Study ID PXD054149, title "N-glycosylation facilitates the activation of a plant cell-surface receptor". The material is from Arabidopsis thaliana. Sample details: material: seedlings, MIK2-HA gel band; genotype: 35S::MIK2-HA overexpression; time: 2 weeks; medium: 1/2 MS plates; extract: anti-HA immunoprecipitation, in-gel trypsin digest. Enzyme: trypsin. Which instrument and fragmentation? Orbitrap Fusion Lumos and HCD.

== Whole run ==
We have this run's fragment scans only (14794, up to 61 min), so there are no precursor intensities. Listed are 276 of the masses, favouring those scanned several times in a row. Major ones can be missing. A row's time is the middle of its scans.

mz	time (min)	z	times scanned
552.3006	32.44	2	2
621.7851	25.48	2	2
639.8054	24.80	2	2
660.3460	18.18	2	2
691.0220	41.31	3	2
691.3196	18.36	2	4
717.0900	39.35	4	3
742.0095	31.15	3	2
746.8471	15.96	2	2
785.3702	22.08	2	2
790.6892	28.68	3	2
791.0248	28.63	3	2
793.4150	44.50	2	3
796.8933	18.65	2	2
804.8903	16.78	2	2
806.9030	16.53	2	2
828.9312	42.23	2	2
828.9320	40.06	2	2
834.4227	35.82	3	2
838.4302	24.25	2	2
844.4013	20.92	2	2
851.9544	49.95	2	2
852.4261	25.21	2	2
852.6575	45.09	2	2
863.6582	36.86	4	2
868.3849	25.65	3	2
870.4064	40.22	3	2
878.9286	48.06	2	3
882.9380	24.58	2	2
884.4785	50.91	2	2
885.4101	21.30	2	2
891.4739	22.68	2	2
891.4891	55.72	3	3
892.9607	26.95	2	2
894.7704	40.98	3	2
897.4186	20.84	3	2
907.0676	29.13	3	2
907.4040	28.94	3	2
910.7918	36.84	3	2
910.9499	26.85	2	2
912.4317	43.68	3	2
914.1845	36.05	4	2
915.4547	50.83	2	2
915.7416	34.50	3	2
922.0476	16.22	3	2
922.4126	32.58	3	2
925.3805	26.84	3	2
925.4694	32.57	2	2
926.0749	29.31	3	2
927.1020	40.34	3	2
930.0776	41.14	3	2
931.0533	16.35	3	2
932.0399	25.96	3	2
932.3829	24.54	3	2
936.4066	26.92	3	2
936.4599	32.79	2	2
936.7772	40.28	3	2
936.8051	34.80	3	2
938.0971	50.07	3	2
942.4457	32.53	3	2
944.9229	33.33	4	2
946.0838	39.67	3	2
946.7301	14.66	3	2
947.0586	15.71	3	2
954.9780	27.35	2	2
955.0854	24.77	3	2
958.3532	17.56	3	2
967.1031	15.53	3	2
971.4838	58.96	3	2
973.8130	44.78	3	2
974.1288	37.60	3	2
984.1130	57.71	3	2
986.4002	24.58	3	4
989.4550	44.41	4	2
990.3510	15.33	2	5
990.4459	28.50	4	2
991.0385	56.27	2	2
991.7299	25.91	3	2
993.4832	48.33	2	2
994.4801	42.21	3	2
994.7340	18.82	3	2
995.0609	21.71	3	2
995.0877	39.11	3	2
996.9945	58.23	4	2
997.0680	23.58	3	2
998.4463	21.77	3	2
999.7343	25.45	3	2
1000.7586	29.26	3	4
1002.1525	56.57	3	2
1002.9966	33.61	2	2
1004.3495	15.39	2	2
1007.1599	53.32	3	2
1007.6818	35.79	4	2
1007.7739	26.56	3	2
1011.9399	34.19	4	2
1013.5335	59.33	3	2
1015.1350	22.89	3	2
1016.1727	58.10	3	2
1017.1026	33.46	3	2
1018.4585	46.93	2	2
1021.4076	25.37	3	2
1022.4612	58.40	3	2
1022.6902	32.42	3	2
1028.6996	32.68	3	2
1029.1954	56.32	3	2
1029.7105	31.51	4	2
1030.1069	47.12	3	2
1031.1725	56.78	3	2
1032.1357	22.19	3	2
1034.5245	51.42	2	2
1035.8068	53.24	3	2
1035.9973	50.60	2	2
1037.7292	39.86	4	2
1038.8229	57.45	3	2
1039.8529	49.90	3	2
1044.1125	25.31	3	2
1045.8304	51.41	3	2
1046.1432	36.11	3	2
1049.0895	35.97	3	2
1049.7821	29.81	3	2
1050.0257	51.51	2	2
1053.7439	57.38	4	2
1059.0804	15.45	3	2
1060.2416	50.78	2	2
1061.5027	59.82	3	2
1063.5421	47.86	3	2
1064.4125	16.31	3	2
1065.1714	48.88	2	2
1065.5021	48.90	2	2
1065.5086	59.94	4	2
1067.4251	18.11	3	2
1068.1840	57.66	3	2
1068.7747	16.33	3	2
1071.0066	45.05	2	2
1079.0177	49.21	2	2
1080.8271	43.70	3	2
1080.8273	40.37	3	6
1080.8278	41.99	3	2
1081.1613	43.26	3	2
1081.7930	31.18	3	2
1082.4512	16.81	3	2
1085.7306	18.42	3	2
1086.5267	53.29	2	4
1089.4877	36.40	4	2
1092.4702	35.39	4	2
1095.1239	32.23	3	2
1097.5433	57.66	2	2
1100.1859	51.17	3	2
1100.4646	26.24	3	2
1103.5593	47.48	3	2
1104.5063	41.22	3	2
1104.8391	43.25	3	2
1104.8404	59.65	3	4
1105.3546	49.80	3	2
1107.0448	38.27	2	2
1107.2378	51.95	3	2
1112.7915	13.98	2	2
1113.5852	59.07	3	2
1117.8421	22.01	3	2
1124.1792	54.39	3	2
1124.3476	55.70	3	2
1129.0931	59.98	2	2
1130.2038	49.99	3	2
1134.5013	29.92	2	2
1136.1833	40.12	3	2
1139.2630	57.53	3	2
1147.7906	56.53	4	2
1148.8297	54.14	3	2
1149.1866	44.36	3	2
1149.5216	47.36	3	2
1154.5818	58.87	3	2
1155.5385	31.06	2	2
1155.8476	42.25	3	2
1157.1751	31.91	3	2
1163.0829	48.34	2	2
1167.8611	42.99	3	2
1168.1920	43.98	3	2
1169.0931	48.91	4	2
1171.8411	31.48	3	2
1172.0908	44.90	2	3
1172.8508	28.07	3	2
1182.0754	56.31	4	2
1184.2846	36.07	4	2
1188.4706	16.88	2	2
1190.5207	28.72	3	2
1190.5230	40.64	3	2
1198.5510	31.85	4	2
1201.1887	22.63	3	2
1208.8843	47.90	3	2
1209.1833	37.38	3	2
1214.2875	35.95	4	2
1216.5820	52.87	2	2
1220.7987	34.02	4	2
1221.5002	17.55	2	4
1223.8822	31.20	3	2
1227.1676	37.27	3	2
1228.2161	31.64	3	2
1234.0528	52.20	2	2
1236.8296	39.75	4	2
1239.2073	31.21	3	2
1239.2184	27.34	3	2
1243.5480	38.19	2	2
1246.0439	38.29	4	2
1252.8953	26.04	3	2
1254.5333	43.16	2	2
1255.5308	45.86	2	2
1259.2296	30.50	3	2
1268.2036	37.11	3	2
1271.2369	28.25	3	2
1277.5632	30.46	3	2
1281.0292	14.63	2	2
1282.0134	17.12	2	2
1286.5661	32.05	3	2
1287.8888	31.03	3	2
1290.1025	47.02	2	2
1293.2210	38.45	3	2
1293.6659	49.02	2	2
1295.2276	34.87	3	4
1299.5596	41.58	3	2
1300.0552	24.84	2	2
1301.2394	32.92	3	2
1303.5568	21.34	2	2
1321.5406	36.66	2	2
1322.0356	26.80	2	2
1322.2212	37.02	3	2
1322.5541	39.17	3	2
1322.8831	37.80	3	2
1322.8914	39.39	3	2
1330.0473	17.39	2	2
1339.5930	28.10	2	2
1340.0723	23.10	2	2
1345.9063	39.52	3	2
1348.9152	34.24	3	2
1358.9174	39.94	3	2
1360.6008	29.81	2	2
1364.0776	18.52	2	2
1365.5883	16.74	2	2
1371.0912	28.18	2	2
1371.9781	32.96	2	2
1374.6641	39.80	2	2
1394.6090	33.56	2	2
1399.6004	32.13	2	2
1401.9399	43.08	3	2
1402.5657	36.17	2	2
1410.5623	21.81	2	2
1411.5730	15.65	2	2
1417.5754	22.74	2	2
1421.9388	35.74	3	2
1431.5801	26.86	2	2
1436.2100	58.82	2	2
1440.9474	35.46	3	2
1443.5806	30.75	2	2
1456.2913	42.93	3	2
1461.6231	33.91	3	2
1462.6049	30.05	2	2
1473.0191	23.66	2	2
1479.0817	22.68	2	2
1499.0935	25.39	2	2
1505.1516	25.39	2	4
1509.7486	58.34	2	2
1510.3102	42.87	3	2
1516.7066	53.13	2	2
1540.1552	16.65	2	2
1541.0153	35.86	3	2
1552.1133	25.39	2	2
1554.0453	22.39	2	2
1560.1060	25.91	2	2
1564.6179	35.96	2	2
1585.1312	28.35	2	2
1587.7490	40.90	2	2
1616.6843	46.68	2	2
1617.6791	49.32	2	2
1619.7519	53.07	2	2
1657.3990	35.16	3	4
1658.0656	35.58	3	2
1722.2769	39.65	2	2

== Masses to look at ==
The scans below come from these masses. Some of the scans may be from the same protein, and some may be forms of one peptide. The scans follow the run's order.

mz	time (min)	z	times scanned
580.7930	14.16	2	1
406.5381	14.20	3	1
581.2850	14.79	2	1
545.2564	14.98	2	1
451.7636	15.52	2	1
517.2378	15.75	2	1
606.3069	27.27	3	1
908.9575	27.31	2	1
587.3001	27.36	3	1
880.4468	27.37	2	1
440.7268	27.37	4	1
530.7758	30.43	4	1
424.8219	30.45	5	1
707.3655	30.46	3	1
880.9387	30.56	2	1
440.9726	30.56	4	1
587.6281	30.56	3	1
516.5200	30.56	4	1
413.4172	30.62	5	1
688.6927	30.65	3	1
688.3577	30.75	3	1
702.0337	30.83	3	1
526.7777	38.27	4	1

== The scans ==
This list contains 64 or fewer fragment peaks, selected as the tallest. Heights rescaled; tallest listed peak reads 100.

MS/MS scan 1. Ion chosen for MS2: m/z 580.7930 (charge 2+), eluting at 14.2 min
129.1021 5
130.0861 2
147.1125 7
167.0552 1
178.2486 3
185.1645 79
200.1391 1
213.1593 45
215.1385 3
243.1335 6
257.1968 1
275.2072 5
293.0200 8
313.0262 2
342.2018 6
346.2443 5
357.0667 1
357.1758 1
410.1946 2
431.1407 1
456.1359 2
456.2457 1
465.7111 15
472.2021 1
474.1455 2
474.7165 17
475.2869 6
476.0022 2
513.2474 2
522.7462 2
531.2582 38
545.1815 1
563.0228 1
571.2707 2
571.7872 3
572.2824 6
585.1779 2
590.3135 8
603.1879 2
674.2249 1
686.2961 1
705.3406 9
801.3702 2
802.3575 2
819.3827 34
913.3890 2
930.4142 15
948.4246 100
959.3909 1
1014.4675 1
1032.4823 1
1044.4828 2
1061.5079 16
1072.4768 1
Annotation: y1-18 129.10 | y1-17 130.09 | y1 147.11 | a2 185.16 | internal AK 200.14 | b2 213.16 | internal LE-28 215.14 | internal LE 243.13 | y2-18 257.20 | y2 275.21 | b3 342.20 | y3 346.24 | internal LEN 357.18 | y7^2+ 410.19 | internal DDEA 431.14 | b4 456.25 | y8-18^2+ 465.71 | internal LEND 472.20 | internal ENDD 474.15 | y8^2+ 474.72 | y4 475.29 | y9-17^2+ 522.75 | y9^2+ 531.26 | b5 571.27 | p-18^2+ 571.79 | p-17^2+ 572.28 | y5 590.31 | b6 686.30 | y6 705.34 | y7-18 801.37 | y7-17 802.36 | y7 819.38 | y8-18 930.41 | y8 948.42 | b9 1014.47 | y9-17 1044.48 | y9 1061.51
Candidate: VLENDDEAKK
Reliability: confident, 99%

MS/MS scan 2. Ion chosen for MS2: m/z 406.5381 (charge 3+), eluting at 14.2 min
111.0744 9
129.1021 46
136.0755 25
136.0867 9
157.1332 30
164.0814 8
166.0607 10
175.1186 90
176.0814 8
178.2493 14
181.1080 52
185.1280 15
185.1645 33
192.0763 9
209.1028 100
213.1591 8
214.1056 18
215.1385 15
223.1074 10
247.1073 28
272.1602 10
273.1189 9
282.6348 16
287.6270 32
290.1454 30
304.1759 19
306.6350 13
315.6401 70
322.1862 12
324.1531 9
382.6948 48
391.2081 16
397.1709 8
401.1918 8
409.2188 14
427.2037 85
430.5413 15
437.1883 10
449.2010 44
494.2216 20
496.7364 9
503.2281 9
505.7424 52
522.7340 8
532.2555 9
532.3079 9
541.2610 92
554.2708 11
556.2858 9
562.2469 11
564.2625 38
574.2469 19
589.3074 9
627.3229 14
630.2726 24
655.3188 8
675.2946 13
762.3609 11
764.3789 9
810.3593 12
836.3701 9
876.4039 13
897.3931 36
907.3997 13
Annotation: y1-18 129.10 | a2 185.16 | b2 213.16 | y8-18^2+ 494.22 | y8^2+ 503.23 | y4 532.31 | y6 762.36 | y7 876.40
Candidate: VLENDDE[+57.0215]AKK
Reliability: doubtful, 20%
Next best: VLENDDEAK[+57.0215]K [doubtful, 15%]
The peaks do not settle the modification site.

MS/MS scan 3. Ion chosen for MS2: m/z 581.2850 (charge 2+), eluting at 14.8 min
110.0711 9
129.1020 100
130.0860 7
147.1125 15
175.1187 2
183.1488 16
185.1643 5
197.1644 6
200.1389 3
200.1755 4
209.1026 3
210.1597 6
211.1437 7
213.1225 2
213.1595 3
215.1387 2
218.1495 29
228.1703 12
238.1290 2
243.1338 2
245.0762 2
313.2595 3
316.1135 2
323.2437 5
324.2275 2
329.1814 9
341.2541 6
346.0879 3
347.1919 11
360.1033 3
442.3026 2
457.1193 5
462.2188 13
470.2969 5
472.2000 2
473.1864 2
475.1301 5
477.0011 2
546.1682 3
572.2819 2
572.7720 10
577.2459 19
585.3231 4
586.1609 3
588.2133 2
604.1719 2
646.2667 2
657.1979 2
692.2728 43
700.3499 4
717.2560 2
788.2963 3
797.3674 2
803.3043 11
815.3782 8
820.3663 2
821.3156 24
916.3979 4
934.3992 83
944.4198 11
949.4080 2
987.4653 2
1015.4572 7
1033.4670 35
Annotation: y1-18 129.10 | y1-17 130.09 | y1 147.11 | internal VL-28 185.16 | y2-18 200.14 | a2 200.18 | b2-18 210.16 | b2-17 211.14 | internal VL 213.16 | internal LE-28 215.14 | y2 218.15 | b2 228.17 | internal LE 243.13 | internal EN[+0.9840] 245.08 | a3 313.26 | internal DEA 316.11 | b3-18 323.24 | b3-17 324.23 | y3-18 329.18 | b3 341.25 | internal N[+0.9840]DD 346.09 | y3 347.19 | internal EN[+0.9840]D 360.10 | a4 442.30 | y4 462.22 | b4 470.30 | internal LEN[+0.9840]D 473.19 | internal EN[+0.9840]DD 475.13 | p-18^2+ 572.28 | p-17^2+ 572.77 | y5 577.25 | b5 585.32 | y6 692.27 | b6 700.35 | b7-18 797.37 | y7-18 803.30 | b7 815.38 | y7 821.32 | y8 934.40 | b8 944.42 | a9 987.47 | b9 1015.46 | y9 1033.47
Candidate: KVLEN[+0.9840]DDEAK
Reliability: confident, 99%

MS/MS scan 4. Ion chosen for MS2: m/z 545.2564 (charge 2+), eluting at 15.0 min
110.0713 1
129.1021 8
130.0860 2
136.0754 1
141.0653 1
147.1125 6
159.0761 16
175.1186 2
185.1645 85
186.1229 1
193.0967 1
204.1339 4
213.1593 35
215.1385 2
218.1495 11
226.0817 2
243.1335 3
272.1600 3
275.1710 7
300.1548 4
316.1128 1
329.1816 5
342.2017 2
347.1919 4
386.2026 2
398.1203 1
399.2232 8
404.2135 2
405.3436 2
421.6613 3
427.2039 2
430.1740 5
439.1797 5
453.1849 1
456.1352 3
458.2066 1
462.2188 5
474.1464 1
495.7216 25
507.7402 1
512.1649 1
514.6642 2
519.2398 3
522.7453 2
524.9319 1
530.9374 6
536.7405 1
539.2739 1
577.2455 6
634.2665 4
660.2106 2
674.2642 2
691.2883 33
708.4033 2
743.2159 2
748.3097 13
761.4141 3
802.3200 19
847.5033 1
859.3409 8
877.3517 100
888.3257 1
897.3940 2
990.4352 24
Compared with scan 1, the neutral mass is about 71.07 Da lighter. The peaks in common include that scan's b2 and y1. Moved by the same mass, divided by the ion's charge: that scan's y8 to 877.35 (y7 here), y8^2+ to 439.18 (y7^2+ here), y9 to 990.44 (y8 here), y9^2+ to 495.72 (y8^2+ here).
Annotation: y1-18 129.10 | y1-17 130.09 | y1 147.11 | a2 185.16 | b2 213.16 | y2 218.15 | internal LE[+57.0215]-28 272.16 | internal LE[+57.0215] 300.15 | internal DEA 316.11 | y3-18 329.18 | y3 347.19 | b3 399.22 | y7-18^2+ 430.17 | y7^2+ 439.18 | y4 462.22 | internal NDDE 474.15 | y8^2+ 495.72 | p-17^2+ 536.74 | y5 577.25 | y6-17 674.26 | y6 691.29 | y7-18 859.34 | y7 877.35 | y8 990.44
Candidate: VLE[+57.0215]NDDEAK
Reliability: leaning, 70%

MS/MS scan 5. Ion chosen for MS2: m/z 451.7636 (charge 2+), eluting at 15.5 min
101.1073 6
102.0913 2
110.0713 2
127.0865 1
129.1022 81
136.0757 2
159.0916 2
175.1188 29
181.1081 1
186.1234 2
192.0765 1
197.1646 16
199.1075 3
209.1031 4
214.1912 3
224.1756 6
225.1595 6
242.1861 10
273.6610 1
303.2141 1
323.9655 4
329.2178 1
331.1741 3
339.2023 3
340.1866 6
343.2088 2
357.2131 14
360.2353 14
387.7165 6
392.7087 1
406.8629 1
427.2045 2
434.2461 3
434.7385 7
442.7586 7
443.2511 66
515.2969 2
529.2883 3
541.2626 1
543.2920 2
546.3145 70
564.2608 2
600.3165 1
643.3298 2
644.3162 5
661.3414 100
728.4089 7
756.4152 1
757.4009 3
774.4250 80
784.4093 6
Annotation: a1 101.11 | imm. W 159.09 | y1 175.12 | internal GK 186.12 | a2 214.19 | b2-18 224.18 | b2-17 225.16 | b2 242.19 | y4^2+ 273.66 | y2 303.21 | a3 329.22 | y5^2+ 331.17 | b3-18 339.20 | b3-17 340.19 | y3-17 343.21 | b3 357.21 | y3 360.24 | y6^2+ 387.72 | p-18^2+ 442.76 | p-17^2+ 443.25 | a4 515.30 | y4-17 529.29 | b4 543.29 | y4 546.31 | b5 600.32 | y5-18 643.33 | y5-17 644.32 | y5 661.34 | b6 728.41 | y6-18 756.42 | y6-17 757.40 | y6 774.43
Candidate: KLDWGKR
Reliability: confident, 99%

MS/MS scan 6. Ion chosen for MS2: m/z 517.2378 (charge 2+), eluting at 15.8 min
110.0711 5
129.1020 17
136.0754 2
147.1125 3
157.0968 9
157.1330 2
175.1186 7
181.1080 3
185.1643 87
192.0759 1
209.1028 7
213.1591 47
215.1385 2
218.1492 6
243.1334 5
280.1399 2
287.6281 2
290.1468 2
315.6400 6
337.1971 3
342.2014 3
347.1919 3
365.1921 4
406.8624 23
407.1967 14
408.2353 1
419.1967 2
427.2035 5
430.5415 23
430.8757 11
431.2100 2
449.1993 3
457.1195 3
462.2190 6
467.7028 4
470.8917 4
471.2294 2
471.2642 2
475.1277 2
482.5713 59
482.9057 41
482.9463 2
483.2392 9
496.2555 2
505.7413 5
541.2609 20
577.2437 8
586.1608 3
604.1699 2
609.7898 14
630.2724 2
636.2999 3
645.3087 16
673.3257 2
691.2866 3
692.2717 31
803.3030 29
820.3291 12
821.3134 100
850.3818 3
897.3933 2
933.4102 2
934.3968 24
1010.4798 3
Against scan 3, the neutral mass is about 128.09 Da lighter. Recurring here: that scan's y1, y2, y3, y4, y5, y6, y7 and y8. Moved by the same mass: that scan's b3 to 213.16 (b2 here), b4 to 342.20 (b3 here).
Annotation: y1-18 129.10 | y1 147.11 | a2 185.16 | b2 213.16 | internal LE-28 215.14 | y2 218.15 | internal LE 243.13 | b3 342.20 | y3 347.19 | y4 462.22 | y8^2+ 467.70 | internal EN[+0.9840]DD 475.13 | y5 577.24 | y6 692.27 | y7-18 803.30 | y7 821.31 | y8 934.40
Candidate: VLEN[+0.9840]DDEAK
Reliability: confident, 99%

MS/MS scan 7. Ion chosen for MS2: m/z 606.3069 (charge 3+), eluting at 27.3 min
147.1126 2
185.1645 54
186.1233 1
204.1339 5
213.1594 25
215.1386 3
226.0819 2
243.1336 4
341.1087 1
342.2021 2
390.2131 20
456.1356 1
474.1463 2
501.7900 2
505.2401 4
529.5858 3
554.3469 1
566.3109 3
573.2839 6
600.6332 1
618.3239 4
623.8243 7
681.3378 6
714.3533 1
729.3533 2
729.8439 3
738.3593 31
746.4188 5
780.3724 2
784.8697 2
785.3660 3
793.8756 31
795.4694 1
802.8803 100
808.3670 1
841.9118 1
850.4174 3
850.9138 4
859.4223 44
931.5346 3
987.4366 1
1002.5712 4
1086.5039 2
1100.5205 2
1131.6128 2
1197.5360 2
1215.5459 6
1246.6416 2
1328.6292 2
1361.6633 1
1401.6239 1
Compared with scan 1, the neutral mass is about 656.33 Da heavier. The peaks in common include that scan's b2, b3 and y1. Moved by the same mass: scan 1's y2 to 931.53 (y7 here), y3 to 1002.57 (y8 here), y4 to 1131.61 (y9 here), y5 to 1246.64 (y10 here), y6 to 1361.66 (y11 here).
Annotation: y1 147.11 | a2 185.16 | y2-18 186.12 | y2 204.13 | b2 213.16 | internal LE-28 215.14 | internal LE 243.13 | b3 342.20 | y3 390.21 | internal ENDD 474.15 | y8^2+ 501.79 | y4 505.24 | y9^2+ 566.31 | y14^3+ 573.28 | p-17^3+ 600.63 | y5 618.32 | y10^2+ 623.82 | y11^2+ 681.34 | b12^2+ 714.35 | y12-18^2+ 729.35 | y12-17^2+ 729.84 | y12^2+ 738.36 | y6 746.42 | y13-18^2+ 793.88 | y13^2+ 802.88 | y14-18^2+ 850.42 | y14-17^2+ 850.91 | y14^2+ 859.42 | y7 931.53 | y8 1002.57 | y9 1131.61 | y10 1246.64 | y11 1361.66
Candidate: VLENDDEAK[+57.0215]KLDWGK
Reliability: fairly confident, 90%

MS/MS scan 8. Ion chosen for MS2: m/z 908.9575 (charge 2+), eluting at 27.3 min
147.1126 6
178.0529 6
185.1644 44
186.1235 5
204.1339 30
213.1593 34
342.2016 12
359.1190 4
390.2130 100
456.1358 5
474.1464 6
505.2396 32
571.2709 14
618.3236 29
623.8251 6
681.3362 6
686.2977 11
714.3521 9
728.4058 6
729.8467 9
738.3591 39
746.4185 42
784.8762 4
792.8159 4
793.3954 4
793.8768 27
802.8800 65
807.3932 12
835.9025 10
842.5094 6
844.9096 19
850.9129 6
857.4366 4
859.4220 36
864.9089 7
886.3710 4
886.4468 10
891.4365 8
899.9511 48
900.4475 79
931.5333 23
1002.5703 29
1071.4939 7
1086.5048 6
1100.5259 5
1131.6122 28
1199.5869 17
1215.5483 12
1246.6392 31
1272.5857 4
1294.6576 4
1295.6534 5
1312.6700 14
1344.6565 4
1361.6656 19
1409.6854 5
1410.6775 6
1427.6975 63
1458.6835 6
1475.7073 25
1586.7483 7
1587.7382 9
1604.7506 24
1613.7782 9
The same neutral mass as scan 7, in a different charge state and at about the same time. The peaks in common include scan 7's y9, y10, y10^2+, y11, y11^2+, y12^2+, y13^2+ and y14^2+.
Annotation: y1 147.11 | a2 185.16 | y2-18 186.12 | y2 204.13 | b2 213.16 | b3 342.20 | internal END 359.12 | y3 390.21 | internal ENDD 474.15 | y4 505.24 | b5 571.27 | y5 618.32 | y10^2+ 623.83 | y11^2+ 681.34 | b6 686.30 | b12^2+ 714.35 | y6-18 728.41 | y12-17^2+ 729.85 | y12^2+ 738.36 | y6 746.42 | y13-18^2+ 793.88 | y13^2+ 802.88 | b13^2+ 807.39 | b14^2+ 835.90 | y14-17^2+ 850.91 | y14^2+ 859.42 | b8 886.37 | p-18^2+ 899.95 | p-17^2+ 900.45 | y7 931.53 | y8 1002.57 | b9 1071.49 | y9 1131.61 | b10 1199.59 | y10 1246.64 | b11-18 1294.66 | b11-17 1295.65 | b11 1312.67 | y11 1361.67 | b12-18 1409.69 | b12-17 1410.68 | b12 1427.70 | y12-17 1458.68 | y12 1475.71 | y13-18 1586.75 | y13-17 1587.74 | y13 1604.75 | b13 1613.78
Candidate: VLENDDEAK[+57.0215]KLDWGK
Reliability: fairly confident, 90%

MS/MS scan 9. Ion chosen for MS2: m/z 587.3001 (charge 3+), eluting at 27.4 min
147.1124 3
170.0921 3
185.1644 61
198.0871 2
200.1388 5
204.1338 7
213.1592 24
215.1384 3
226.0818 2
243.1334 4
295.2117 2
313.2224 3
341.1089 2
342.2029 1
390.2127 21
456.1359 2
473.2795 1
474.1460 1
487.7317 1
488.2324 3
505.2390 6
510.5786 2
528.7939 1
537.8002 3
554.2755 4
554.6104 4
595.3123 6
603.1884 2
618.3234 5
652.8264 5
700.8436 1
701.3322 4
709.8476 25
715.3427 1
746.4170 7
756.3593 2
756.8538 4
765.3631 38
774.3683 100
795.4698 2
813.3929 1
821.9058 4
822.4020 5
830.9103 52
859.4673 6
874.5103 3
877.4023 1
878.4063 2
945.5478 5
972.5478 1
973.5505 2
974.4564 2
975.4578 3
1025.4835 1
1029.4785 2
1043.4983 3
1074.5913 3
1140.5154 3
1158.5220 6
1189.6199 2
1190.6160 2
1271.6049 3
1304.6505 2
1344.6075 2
Against scan 7, the neutral mass is about 57.02 Da lighter. Recurring here: that scan's b2, b3, y1, y2, y3, y4, y5 and y6. Shifted by that mass, divided by the ion's charge: scan 7's y7 to 874.51, y8 to 945.55, y8^2+ to 473.28, y9 to 1074.59, y9^2+ to 537.80.
Annotation: y1 147.11 | a2 185.16 | internal AK 200.14 | y2 204.13 | b2 213.16 | internal LE-28 215.14 | internal LE 243.13 | b3 342.20 | y3 390.21 | y8^2+ 473.28 | internal ENDD 474.15 | y4 505.24 | y9-18^2+ 528.79 | y9^2+ 537.80 | y14^3+ 554.28 | y14^3+ isotope 554.61 | y10^2+ 595.31 | y5 618.32 | y11^2+ 652.83 | y12-18^2+ 700.84 | y12-17^2+ 701.33 | y12^2+ 709.85 | y6 746.42 | y13-18^2+ 765.36 | y13^2+ 774.37 | y14-18^2+ 821.91 | y14-17^2+ 822.40 | y14^2+ 830.91 | y7 874.51 | y8 945.55 | y9 1074.59 | y10 1189.62 | y10 isotope 1190.62 | y11 1304.65
Candidate: VLENDDEAKKLDWGK
Reliability: confident, 99%

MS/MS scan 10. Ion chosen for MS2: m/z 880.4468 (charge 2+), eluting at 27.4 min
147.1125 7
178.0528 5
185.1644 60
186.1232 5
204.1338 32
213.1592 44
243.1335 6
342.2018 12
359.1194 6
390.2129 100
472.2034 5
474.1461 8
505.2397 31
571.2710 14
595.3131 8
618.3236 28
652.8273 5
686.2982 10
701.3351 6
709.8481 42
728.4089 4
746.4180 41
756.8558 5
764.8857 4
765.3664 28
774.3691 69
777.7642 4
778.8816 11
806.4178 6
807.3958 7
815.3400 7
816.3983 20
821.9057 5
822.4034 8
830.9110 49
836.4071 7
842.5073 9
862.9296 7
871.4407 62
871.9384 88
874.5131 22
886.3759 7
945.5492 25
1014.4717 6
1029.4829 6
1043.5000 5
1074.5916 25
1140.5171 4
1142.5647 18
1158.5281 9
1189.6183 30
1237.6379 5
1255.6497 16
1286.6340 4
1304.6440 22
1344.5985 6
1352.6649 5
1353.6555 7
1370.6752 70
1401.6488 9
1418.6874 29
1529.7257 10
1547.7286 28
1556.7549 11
The same neutral mass as scan 9, in a different charge state and at about the same time. The peaks in common include that scan's y9, y10, y10^2+, y11, y11^2+, y12^2+, y13^2+ and y14^2+.
Annotation: y1 147.11 | a2 185.16 | y2-18 186.12 | y2 204.13 | b2 213.16 | internal LE 243.13 | b3 342.20 | internal END 359.12 | y3 390.21 | internal LEND 472.20 | internal ENDD 474.15 | y4 505.24 | b5 571.27 | y10^2+ 595.31 | y5 618.32 | y11^2+ 652.83 | b6 686.30 | y12-17^2+ 701.34 | y12^2+ 709.85 | y6-18 728.41 | y6 746.42 | y13-18^2+ 765.37 | y13^2+ 774.37 | b13^2+ 778.88 | b14^2+ 807.40 | b7 815.34 | y14-18^2+ 821.91 | y14-17^2+ 822.40 | y14^2+ 830.91 | p-18^2+ 871.44 | p-17^2+ 871.94 | y7 874.51 | b8 886.38 | y8 945.55 | b9 1014.47 | y9 1074.59 | b10 1142.56 | y10 1189.62 | b11-18 1237.64 | b11 1255.65 | y11-18 1286.63 | y11 1304.64 | b12-18 1352.66 | b12-17 1353.66 | b12 1370.68 | y12-17 1401.65 | y12 1418.69 | y13-18 1529.73 | y13 1547.73 | b13 1556.75
Candidate: VLENDDEAKKLDWGK
Reliability: confident, 99%

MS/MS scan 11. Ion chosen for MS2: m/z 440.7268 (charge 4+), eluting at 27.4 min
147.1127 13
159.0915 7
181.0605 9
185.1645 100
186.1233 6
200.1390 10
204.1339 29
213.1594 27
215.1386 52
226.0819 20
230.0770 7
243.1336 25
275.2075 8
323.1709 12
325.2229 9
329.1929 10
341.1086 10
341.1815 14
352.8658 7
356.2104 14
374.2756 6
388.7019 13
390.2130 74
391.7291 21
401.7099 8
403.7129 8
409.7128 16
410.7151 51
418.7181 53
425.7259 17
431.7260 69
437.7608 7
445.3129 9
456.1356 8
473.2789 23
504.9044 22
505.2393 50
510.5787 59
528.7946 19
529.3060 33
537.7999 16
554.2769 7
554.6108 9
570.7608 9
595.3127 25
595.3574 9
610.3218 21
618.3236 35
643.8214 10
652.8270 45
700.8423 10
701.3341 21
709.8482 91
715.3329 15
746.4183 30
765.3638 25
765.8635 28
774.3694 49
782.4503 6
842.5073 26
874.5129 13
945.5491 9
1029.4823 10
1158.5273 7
The same neutral mass as scan 9, in a different charge state and at about the same time. Shared peaks include scan 9's y8, y8^2+, y9^2+, y10^2+, y11^2+, y12^2+, y13^2+ and y14^3+.
Annotation: y1 147.11 | imm. W 159.09 | a2 185.16 | y2-18 186.12 | internal AK 200.14 | y2 204.13 | b2 213.16 | internal LE-28 215.14 | internal ND 230.08 | internal LE 243.13 | y3 390.21 | y7^2+ 437.76 | y8^2+ 473.28 | y4 505.24 | y9-18^2+ 528.79 | y9^2+ 537.80 | y14^3+ 554.28 | y14^3+ isotope 554.61 | y10^2+ 595.31 | y5 618.32 | y11-18^2+ 643.82 | y11^2+ 652.83 | y12-18^2+ 700.84 | y12-17^2+ 701.33 | y12^2+ 709.85 | y6 746.42 | y13-18^2+ 765.36 | y13-17^2+ 765.86 | y13^2+ 774.37 | y7 874.51 | y8 945.55
Candidate: VLENDDEAKKLDWGK
Reliability: confident, 99%

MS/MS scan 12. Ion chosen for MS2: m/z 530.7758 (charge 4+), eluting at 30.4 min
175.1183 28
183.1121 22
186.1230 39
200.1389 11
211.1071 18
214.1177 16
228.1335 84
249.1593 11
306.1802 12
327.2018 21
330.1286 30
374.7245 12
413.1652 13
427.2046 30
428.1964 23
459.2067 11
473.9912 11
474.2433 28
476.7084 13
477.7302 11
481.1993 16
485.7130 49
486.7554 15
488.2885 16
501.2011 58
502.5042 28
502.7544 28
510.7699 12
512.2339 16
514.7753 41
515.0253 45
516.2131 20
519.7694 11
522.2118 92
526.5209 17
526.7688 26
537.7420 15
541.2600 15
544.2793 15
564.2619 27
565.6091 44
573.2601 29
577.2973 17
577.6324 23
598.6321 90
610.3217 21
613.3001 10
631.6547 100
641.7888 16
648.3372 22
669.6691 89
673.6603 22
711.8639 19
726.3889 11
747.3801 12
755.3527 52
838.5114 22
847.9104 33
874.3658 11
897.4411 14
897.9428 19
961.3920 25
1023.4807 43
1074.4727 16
Annotation: y1 175.12 | internal NV-28 186.12 | a2 200.14 | b2-17 211.11 | internal NV 214.12 | b2 228.13 | b3 327.20 | y3 427.20 | y10^3+ 428.20 | y16^4+ 473.99 | y7^2+ 481.20 | b9^2+ 488.29 | y17^4+ 502.50 | y17^4+ isotope 502.75 | p-64^4+ 514.78 | p-64^4+ isotope 515.03 | p-17^4+ 526.52 | p-17^4+ isotope 526.77 | y8^2+ 537.74 | y9-64^2+ 541.26 | y4 564.26 | y14^3+ 565.61 | y9^2+ 573.26 | y15^3+ 598.63 | y16^3+ 631.65 | y10^2+ 641.79 | y17^3+ 669.67 | y13^2+ 755.35 | b8 838.51 | y14^2+ 847.91 | y6 874.37 | y15^2+ 897.44 | y15^2+ isotope 897.94 | y7 961.39 | y8 1074.47
Candidate: INVVK[+57.0215]GVAHALSYM[+15.9949]HHDR
Reliability: leaning, 75%

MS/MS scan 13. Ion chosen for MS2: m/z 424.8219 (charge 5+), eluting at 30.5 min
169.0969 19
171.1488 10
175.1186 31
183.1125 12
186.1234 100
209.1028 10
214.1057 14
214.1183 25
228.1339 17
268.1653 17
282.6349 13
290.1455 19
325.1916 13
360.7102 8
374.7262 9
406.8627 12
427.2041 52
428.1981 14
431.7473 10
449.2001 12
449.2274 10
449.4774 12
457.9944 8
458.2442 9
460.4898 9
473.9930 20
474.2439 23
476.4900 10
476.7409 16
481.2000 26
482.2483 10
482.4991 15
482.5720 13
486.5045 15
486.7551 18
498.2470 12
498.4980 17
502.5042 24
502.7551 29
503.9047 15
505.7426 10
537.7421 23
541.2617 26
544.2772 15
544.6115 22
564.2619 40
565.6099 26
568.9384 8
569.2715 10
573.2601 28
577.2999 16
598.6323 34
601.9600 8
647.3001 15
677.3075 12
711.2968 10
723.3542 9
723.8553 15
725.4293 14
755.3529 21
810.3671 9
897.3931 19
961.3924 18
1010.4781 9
Annotation: y1 175.12 | y3^2+ 214.11 | b2 228.13 | y4^2+ 282.63 | y2 290.15 | y3 427.20 | y10^3+ 428.20 | y7-64^2+ 449.20 | y7^2+ 481.20 | y13^3+ 503.90 | y8-64^2+ 505.74 | y8^2+ 537.74 | y9-64^2+ 541.26 | y4 564.26 | y14^3+ 565.61 | y9^2+ 573.26 | y15^3+ 598.63 | y5-64 647.30 | y11^2+ 677.31 | y5 711.30 | y13-64^2+ 723.35 | y13-64^2+ isotope 723.86 | y13^2+ 755.35 | y6-64 810.37 | y7-64 897.39 | y7 961.39 | y8-64 1010.48
Candidate: INVVK[+57.0215]GVAHALSYM[+15.9949]HHDR
Reliability: leaning, 70%

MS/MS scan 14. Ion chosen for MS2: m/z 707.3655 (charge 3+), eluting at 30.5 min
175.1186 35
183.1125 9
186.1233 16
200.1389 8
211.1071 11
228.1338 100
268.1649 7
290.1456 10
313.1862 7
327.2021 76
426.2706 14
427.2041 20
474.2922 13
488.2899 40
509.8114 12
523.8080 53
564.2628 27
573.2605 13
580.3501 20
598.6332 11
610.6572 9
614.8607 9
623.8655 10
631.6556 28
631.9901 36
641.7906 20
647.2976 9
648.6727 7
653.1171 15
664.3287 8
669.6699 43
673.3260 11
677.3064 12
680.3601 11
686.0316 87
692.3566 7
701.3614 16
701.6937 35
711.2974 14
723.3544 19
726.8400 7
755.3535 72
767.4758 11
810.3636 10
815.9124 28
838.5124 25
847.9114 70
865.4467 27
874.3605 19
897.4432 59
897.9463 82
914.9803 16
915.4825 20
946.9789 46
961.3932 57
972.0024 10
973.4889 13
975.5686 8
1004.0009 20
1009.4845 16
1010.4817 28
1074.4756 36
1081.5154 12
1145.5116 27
Annotation: y1 175.12 | a2 200.14 | b2-17 211.11 | b2 228.13 | y2 290.15 | internal NVV 313.19 | b3 327.20 | b4 426.27 | y3 427.20 | b9^2+ 488.29 | b10^2+ 523.81 | y4 564.26 | y9^2+ 573.26 | b11^2+ 580.35 | y15^3+ 598.63 | b12-18^2+ 614.86 | b12^2+ 623.87 | y16^3+ 631.66 | y16^3+ isotope 631.99 | y10^2+ 641.79 | y5-64 647.30 | y17^3+ 669.67 | y11^2+ 677.31 | p-64^3+ 686.03 | p-18^3+ 701.36 | p-17^3+ 701.69 | y5 711.30 | y13-64^2+ 723.35 | y12^2+ 726.84 | y13^2+ 755.35 | b7 767.48 | y6-64 810.36 | y14-64^2+ 815.91 | b8 838.51 | y14^2+ 847.91 | y15-64^2+ 865.45 | y6 874.36 | y15^2+ 897.44 | y15^2+ isotope 897.95 | y16-64^2+ 914.98 | y16-64^2+ isotope 915.48 | y16^2+ 946.98 | y7 961.39 | y17-64^2+ 972.00 | b17^2+ 973.49 | b9 975.57 | y17^2+ 1004.00 | y8-64 1010.48 | y8 1074.48 | y9-64 1081.52 | y9 1145.51
Candidate: INVVK[+57.0215]GVAHALSYM[+15.9949]HHDR
Reliability: fairly confident, 90%

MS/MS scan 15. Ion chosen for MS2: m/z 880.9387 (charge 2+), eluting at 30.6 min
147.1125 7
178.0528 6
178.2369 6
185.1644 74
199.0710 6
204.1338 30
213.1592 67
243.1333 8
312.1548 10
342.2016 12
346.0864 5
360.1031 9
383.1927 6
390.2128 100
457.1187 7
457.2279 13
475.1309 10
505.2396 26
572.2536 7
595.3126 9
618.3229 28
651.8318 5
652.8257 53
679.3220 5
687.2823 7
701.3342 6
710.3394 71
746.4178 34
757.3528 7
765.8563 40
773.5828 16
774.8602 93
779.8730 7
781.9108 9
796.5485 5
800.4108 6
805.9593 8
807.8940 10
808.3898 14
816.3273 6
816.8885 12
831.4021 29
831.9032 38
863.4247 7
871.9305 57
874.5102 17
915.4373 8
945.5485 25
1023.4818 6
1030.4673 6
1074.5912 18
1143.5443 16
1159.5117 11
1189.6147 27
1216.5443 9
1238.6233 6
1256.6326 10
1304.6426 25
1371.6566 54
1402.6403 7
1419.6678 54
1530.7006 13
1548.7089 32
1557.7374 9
Against scan 10, the neutral mass is about 0.98 Da heavier. Shared peaks include that scan's y6, y7, y8, y9, y10, y10^2+, y11 and y11^2+. Moved by the same mass: that scan's b5 to 572.25, b6 to 687.28, b7 to 816.33, b10 to 1143.54, b11 to 1256.63.
Annotation: y1 147.11 | a2 185.16 | y2 204.13 | b2 213.16 | internal LE 243.13 | b3 342.20 | internal N[+0.9840]DD 346.09 | internal EN[+0.9840]D 360.10 | y3 390.21 | b4 457.23 | internal EN[+0.9840]DD 475.13 | y4 505.24 | b5 572.25 | y10^2+ 595.31 | y5 618.32 | y11^2+ 652.83 | b6 687.28 | y12-18^2+ 701.33 | y12^2+ 710.34 | y6 746.42 | y13-18^2+ 765.86 | y13^2+ 774.86 | b7 816.33 | y14^2+ 831.40 | y14^2+ isotope 831.90 | p-18^2+ 871.93 | y7 874.51 | y8 945.55 | y9 1074.59 | b10 1143.54 | y10 1189.61 | b11-18 1238.62 | b11 1256.63 | y11 1304.64 | b12 1371.66 | y12-17 1402.64 | y12 1419.67 | y13-18 1530.70 | y13 1548.71 | b13 1557.74
Candidate: VLEN[+0.9840]DDEAKKLDWGK
Reliability: confident, 99%

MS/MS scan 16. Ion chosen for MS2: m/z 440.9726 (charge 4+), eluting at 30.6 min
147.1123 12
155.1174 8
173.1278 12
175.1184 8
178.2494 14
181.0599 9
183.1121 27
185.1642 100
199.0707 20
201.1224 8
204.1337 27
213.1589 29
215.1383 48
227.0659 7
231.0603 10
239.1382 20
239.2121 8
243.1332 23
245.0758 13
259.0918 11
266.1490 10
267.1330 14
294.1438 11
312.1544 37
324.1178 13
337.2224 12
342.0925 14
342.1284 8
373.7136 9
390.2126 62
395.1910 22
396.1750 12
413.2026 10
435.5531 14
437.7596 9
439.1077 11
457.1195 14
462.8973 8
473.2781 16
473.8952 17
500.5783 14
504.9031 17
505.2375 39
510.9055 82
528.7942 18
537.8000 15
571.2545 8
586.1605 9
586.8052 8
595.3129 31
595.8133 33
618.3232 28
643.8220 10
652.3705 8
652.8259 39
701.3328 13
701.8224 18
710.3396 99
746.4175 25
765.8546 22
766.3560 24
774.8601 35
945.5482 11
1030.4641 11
The same neutral mass as scan 15, at another charge and at about the same time. Shared peaks include that scan's y4, y5, y6, y8, y10^2+, y11^2+, y12^2+ and y13^2+.
Annotation: y1 147.11 | a2 185.16 | y2 204.13 | b2 213.16 | internal LE-28 215.14 | internal EN[+0.9840]-18 227.07 | internal N[+0.9840]D 231.06 | internal LE 243.13 | internal EN[+0.9840] 245.08 | y6^2+ 373.71 | y3 390.21 | y11^3+ 435.55 | y7^2+ 437.76 | y8^2+ 473.28 | y12^3+ 473.90 | y4 505.24 | y9-18^2+ 528.79 | y9^2+ 537.80 | y10-17^2+ 586.81 | y10^2+ 595.31 | y10^2+ isotope 595.81 | y5 618.32 | y11-18^2+ 643.82 | y11^2+ 652.83 | y12-18^2+ 701.33 | y12-17^2+ 701.82 | y12^2+ 710.34 | y6 746.42 | y13-18^2+ 765.85 | y13-18^2+ isotope 766.36 | y13^2+ 774.86 | y8 945.55
Candidate: VLEN[+0.9840]DDEAKKLDWGK
Reliability: fairly confident, 90%

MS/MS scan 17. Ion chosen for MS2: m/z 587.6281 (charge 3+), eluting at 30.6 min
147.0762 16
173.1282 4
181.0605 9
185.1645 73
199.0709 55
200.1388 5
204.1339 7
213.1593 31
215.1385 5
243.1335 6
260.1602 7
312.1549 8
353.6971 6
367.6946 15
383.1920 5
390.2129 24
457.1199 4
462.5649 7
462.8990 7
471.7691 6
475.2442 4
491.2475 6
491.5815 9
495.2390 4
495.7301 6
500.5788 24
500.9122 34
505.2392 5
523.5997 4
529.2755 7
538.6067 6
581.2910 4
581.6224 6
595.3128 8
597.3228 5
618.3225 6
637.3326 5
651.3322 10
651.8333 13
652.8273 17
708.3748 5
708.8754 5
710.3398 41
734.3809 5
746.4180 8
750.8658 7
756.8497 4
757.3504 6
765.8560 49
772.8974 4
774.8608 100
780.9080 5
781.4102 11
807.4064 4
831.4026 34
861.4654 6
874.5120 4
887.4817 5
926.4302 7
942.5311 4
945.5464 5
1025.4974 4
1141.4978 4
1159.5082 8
Same neutral mass as scan 15, at another charge and at about the same time. Shared peaks include that scan's y6, y7, y8, y10^2+, y11^2+, y12^2+, y13^2+ and y14^2+.
Annotation: a2 185.16 | internal AK 200.14 | y2 204.13 | b2 213.16 | internal LE-28 215.14 | internal LE 243.13 | y3 390.21 | y4 505.24 | p-18^3+ 581.62 | y10^2+ 595.31 | y5 618.32 | y11^2+ 652.83 | y12^2+ 710.34 | y6 746.42 | y13-18^2+ 765.86 | y13^2+ 774.86 | y14^2+ 831.40 | y7 874.51 | y8 945.55
Candidate: VLEN[+0.9840]DDEAKKLDWGK
Reliability: confident, 99%

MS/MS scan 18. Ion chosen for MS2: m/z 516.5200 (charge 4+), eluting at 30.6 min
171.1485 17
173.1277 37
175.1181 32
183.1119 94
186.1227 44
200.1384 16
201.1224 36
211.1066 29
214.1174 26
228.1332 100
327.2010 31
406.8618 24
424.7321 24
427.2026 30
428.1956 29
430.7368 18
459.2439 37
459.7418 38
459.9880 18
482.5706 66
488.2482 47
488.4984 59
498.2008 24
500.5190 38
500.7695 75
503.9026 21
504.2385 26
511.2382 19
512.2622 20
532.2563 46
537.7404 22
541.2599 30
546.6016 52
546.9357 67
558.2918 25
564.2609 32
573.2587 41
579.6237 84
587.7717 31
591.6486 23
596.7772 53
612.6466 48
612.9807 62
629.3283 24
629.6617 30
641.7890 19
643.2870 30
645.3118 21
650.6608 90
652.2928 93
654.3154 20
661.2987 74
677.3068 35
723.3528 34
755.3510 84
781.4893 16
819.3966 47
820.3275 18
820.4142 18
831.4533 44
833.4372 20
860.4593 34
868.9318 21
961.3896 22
Compared with scan 14, this peptide measures about 57.02 Da lighter. Shared peaks include scan 14's y1, y3, y4, y7, y9^2+, y10^2+, y11^2+ and y13^2+. Moved by the same mass, divided by the ion's charge: scan 14's b8 to 781.49, y14^2+ to 819.40, y15^2+ to 868.93, y15^3+ to 579.62, y16^3+ to 612.65.
Annotation: y1 175.12 | a2 200.14 | b2-17 211.11 | b2 228.13 | b3 327.20 | y3 427.20 | y10^3+ 428.20 | y17^4+ 488.25 | y17^4+ isotope 488.50 | p-64^4+ 500.52 | p-64^4+ isotope 500.77 | y13^3+ 503.90 | y13^3+ isotope 504.24 | p-17^4+ 512.26 | y8^2+ 537.74 | y9-64^2+ 541.26 | y14^3+ 546.60 | y14^3+ isotope 546.94 | y4 564.26 | y9^2+ 573.26 | y15^3+ 579.62 | y16^3+ 612.65 | y16^3+ isotope 612.98 | y10^2+ 641.79 | y11-64^2+ 645.31 | y17^3+ 650.66 | y11^2+ 677.31 | y13-64^2+ 723.35 | y13^2+ 755.35 | b8 781.49 | y14^2+ 819.40 | y15^2+ 868.93 | y7 961.39
Candidate: INVVKGVAHALSYM[+15.9949]HHDR
Reliability: confident, 99%

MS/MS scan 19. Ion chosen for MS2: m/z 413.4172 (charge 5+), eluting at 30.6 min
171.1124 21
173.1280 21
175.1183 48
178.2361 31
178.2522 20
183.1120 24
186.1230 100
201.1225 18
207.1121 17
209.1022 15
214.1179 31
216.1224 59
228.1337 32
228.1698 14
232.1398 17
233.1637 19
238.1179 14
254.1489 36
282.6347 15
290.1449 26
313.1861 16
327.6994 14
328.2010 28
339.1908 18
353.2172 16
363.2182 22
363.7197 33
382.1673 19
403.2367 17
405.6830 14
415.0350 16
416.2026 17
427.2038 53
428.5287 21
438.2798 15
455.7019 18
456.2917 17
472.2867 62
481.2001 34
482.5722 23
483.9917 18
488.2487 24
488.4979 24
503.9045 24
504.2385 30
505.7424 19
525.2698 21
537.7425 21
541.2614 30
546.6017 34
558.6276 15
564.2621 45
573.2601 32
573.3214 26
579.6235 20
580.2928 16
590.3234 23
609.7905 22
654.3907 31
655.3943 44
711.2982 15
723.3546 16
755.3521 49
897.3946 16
The same neutral mass as scan 18, at another charge and at about the same time. Shared peaks include scan 18's y3, y4, y8^2+, y9^2+, y13^2+, y13^3+, y14^3+ and y15^3+.
Annotation: y1 175.12 | b2 228.13 | y4^2+ 282.63 | y2 290.14 | internal NVV 313.19 | y3 427.20 | y7^2+ 481.20 | y13^3+ 503.90 | y13^3+ isotope 504.24 | y8-64^2+ 505.74 | y8^2+ 537.74 | y9-64^2+ 541.26 | y14^3+ 546.60 | y4 564.26 | y9^2+ 573.26 | y15^3+ 579.62 | y5 711.30 | y13-64^2+ 723.35 | y13^2+ 755.35 | y7-64 897.39
Candidate: INVVKGVAHALSYM[+15.9949]HHDR
Reliability: confident, 99%

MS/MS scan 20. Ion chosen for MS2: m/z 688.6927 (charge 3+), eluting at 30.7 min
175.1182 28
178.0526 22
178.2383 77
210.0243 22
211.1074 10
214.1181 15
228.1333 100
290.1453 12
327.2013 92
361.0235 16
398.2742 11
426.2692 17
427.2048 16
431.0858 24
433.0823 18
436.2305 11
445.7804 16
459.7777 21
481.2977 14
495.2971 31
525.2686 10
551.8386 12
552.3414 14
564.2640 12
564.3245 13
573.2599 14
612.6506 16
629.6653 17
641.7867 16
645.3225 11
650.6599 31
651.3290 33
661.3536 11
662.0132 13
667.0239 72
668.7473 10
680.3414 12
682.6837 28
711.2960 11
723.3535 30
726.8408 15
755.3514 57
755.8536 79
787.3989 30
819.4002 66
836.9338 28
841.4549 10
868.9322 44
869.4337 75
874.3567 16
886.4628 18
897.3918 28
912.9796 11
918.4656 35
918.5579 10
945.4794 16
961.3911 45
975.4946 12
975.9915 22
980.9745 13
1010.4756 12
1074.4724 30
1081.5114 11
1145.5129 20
Annotation: y1 175.12 | b2-17 211.11 | internal NV 214.12 | b2 228.13 | y2 290.15 | b3 327.20 | a4 398.27 | b4 426.27 | y3 427.20 | b9^2+ 459.78 | b10^2+ 495.30 | b11^2+ 551.84 | b11^2+ isotope 552.34 | y4 564.26 | y9^2+ 573.26 | y16^3+ 612.65 | y10^2+ 641.79 | y17^3+ 650.66 | p-64^3+ 667.02 | p-17^3+ 682.68 | y5 711.30 | y13-64^2+ 723.35 | y12^2+ 726.84 | y13^2+ 755.35 | y13^2+ isotope 755.85 | y14-64^2+ 787.40 | y14^2+ 819.40 | y15-64^2+ 836.93 | y15^2+ 868.93 | y15^2+ isotope 869.43 | y6 874.36 | y16-64^2+ 886.46 | y7-64 897.39 | y16^2+ 918.47 | y7 961.39 | y17^2+ 975.49 | y17^2+ isotope 975.99 | y8-64 1010.48 | y8 1074.47 | y9-64 1081.51 | y9 1145.51
Candidate: INVVKGVAHALSYM[+15.9949]HHDR as its M+1 isotope
Reliability: confident, 99%

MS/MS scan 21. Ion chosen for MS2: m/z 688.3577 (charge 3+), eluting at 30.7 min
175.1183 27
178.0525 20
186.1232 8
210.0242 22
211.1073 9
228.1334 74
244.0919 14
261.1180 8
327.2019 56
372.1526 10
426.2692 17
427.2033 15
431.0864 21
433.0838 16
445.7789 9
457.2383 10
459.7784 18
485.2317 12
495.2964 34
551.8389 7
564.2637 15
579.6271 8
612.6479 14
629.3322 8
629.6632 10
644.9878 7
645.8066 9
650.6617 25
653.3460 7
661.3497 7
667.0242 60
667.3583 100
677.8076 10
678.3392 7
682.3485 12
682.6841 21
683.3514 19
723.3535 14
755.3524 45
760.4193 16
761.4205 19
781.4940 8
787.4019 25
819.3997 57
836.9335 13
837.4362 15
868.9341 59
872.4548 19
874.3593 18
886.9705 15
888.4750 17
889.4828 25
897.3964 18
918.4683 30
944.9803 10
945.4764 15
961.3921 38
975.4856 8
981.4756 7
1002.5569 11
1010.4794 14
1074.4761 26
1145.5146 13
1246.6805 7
Same neutral mass as scan 18, in a different charge state and at about the same time. Recurring here: that scan's y4, y7, y13^2+, y14^2+, y15^2+, y15^3+, y16^3+ and y17^3+.
Annotation: y1 175.12 | internal KG 186.12 | b2-17 211.11 | b2 228.13 | b3 327.20 | b4 426.27 | y3 427.20 | b9^2+ 459.78 | b10^2+ 495.30 | b11^2+ 551.84 | y4 564.26 | y15^3+ 579.63 | y16^3+ 612.65 | y17^3+ 650.66 | p-64^3+ 667.02 | p-64^3+ isotope 667.36 | p-18^3+ 682.35 | p-17^3+ 682.68 | y13-64^2+ 723.35 | y13^2+ 755.35 | b8 781.49 | y14-64^2+ 787.40 | y14^2+ 819.40 | y15-64^2+ 836.93 | y15-64^2+ isotope 837.44 | y15^2+ 868.93 | y6 874.36 | y7-64 897.40 | y16^2+ 918.47 | b17^2+ 944.98 | b17^2+ isotope 945.48 | y7 961.39 | y17^2+ 975.49 | y8-64 1010.48 | y8 1074.48 | y9 1145.51
Candidate: INVVKGVAHALSYM[+15.9949]HHDR
Reliability: confident, 99%
Likely co-fragmented peptide: AGDQIQSGVDAAIK (2+), giving b3 244.09 | b4 372.15 | b5 485.23 | y8 760.42 | y9 888.48

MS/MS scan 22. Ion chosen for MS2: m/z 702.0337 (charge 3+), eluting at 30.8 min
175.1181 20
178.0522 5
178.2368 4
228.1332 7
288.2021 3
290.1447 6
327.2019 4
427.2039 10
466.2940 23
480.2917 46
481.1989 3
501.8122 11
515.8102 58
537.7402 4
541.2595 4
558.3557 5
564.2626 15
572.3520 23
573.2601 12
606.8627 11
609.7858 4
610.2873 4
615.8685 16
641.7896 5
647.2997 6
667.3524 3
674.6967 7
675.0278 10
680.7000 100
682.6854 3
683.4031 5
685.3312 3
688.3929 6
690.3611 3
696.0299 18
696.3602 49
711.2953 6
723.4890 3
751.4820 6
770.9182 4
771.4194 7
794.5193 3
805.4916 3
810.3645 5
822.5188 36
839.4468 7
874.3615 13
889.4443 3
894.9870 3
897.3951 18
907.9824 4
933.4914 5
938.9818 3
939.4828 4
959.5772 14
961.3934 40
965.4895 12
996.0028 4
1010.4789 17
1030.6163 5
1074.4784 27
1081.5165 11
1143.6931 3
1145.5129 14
Annotation: y1 175.12 | b2 228.13 | y2 290.14 | b3 327.20 | y3 427.20 | y4 564.26 | p-18^3+ 696.03 | p-17^3+ 696.36 | b14^2+ 770.92 | b14^2+ isotope 771.42 | b15^2+ 839.45 | y15^2+ 889.44 | b16^2+ 907.98 | y16^2+ 938.98 | y16^2+ isotope 939.48 | b17^2+ 965.49 | y17^2+ 996.00
Candidate: INVVKGVAHALSYM[+57.0215]HHDR
Reliability: doubtful, 15%
Next best: INVVK[+57.0215]GVAHALSYMHHDR [doubtful, 15%]; INVVKGVAH[+57.0215]ALSYMHHDR [doubtful, 10%]
The peaks do not settle the modification site.

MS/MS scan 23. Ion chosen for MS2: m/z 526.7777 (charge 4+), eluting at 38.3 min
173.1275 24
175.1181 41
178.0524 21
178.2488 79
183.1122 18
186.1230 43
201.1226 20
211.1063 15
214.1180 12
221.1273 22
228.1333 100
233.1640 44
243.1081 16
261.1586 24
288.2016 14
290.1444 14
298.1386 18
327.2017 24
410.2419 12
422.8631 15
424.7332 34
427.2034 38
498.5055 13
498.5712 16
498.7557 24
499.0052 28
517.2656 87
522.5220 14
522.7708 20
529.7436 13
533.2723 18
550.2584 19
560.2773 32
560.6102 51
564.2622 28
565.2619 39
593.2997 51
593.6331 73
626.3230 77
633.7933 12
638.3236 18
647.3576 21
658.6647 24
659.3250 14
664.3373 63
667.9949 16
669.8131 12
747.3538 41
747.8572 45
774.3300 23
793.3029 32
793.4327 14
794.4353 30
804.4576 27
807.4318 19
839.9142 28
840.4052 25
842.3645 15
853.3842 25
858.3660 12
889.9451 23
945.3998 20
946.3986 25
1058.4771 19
Against scan 14, the neutral mass is about 15.99 Da lighter. Recurring here: scan 14's b2, b3, y1, y2, y3 and y4. Shifted by that mass, divided by the ion's charge: scan 14's y6 to 858.37, y7 to 945.40, y8 to 1058.48, y9^2+ to 565.26, y10^2+ to 633.79.
Annotation: y1 175.12 | b2-17 211.11 | b2 228.13 | y2 290.14 | b3 327.20 | y10^3+ 422.86 | y3 427.20 | y17^4+ 498.51 | y13^3+ 498.57 | y17^4+ isotope 498.76 | y17^4+ 2nd isotope 499.01 | p-17^4+ 522.52 | p-17^4+ isotope 522.77 | y8^2+ 529.74 | y14^3+ 560.28 | y14^3+ isotope 560.61 | y4 564.26 | y9^2+ 565.26 | y15^3+ 593.30 | y15^3+ isotope 593.63 | y16^3+ 626.32 | y10^2+ 633.79 | y17^3+ 664.34 | y13^2+ 747.35 | y13^2+ isotope 747.86 | y14^2+ 839.91 | y6 858.37 | y7 945.40 | y8 1058.48
Candidate: INVVK[+57.0215]GVAHALSYMHHDR
Reliability: leaning, 70%

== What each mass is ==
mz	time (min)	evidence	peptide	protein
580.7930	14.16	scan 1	VLENDDEAKK	MIK2
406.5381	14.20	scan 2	VLENDDE[+57.0215]AKK (only a guess)	MIK2, if the peptide is right
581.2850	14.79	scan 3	KVLEN[+0.9840]DDEAK	MIK2
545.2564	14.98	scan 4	VLE[+57.0215]NDDEAK (uncertain)	MIK2, if the peptide is right
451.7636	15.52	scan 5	KLDWGKR	MIK2
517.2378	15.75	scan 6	VLEN[+0.9840]DDEAK	MIK2
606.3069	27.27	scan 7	VLENDDEAK[+57.0215]KLDWGK	MIK2
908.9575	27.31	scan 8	VLENDDEAK[+57.0215]KLDWGK	MIK2
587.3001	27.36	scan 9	VLENDDEAKKLDWGK	MIK2
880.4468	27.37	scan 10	VLENDDEAKKLDWGK	MIK2
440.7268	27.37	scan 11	VLENDDEAKKLDWGK	MIK2
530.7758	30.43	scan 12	INVVK[+57.0215]GVAHALSYM[+15.9949]HHDR (uncertain)	MIK2 (or a close relative), if the peptide is right
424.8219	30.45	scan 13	INVVK[+57.0215]GVAHALSYM[+15.9949]HHDR (uncertain)	MIK2 (or a close relative), if the peptide is right
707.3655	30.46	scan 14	INVVK[+57.0215]GVAHALSYM[+15.9949]HHDR	MIK2 (or a close relative)
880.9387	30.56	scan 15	VLEN[+0.9840]DDEAKKLDWGK	MIK2
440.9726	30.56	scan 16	VLEN[+0.9840]DDEAKKLDWGK	MIK2
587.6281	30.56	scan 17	VLEN[+0.9840]DDEAKKLDWGK	MIK2
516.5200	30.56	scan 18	INVVKGVAHALSYM[+15.9949]HHDR	MIK2 (or a close relative)
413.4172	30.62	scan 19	INVVKGVAHALSYM[+15.9949]HHDR	MIK2 (or a close relative)
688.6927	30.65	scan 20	INVVKGVAHALSYM[+15.9949]HHDR as its M+1 isotope	MIK2 (or a close relative)
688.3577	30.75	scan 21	INVVKGVAHALSYM[+15.9949]HHDR	MIK2 (or a close relative)
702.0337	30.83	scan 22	INVVKGVAHALSYM[+57.0215]HHDR (only a guess)	MIK2 (or a close relative), if the peptide is right
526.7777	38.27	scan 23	INVVK[+57.0215]GVAHALSYMHHDR (uncertain)	MIK2 (or a close relative), if the peptide is right

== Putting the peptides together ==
- Scans 1, 3, 5, 6, 7, 8, 9, 10, 11, 14, 15, 16, 17, 18, 19, 20 and 21: 6 peptides of MDIS1-interacting receptor like kinase 2 (MIK2, Q8VZG8). These scans cover residues 863-897 of its 1045 residues. 1 of the peptides could also come from a close relative. Scans 2, 4, 12, 13, 22 and 23 may belong here too.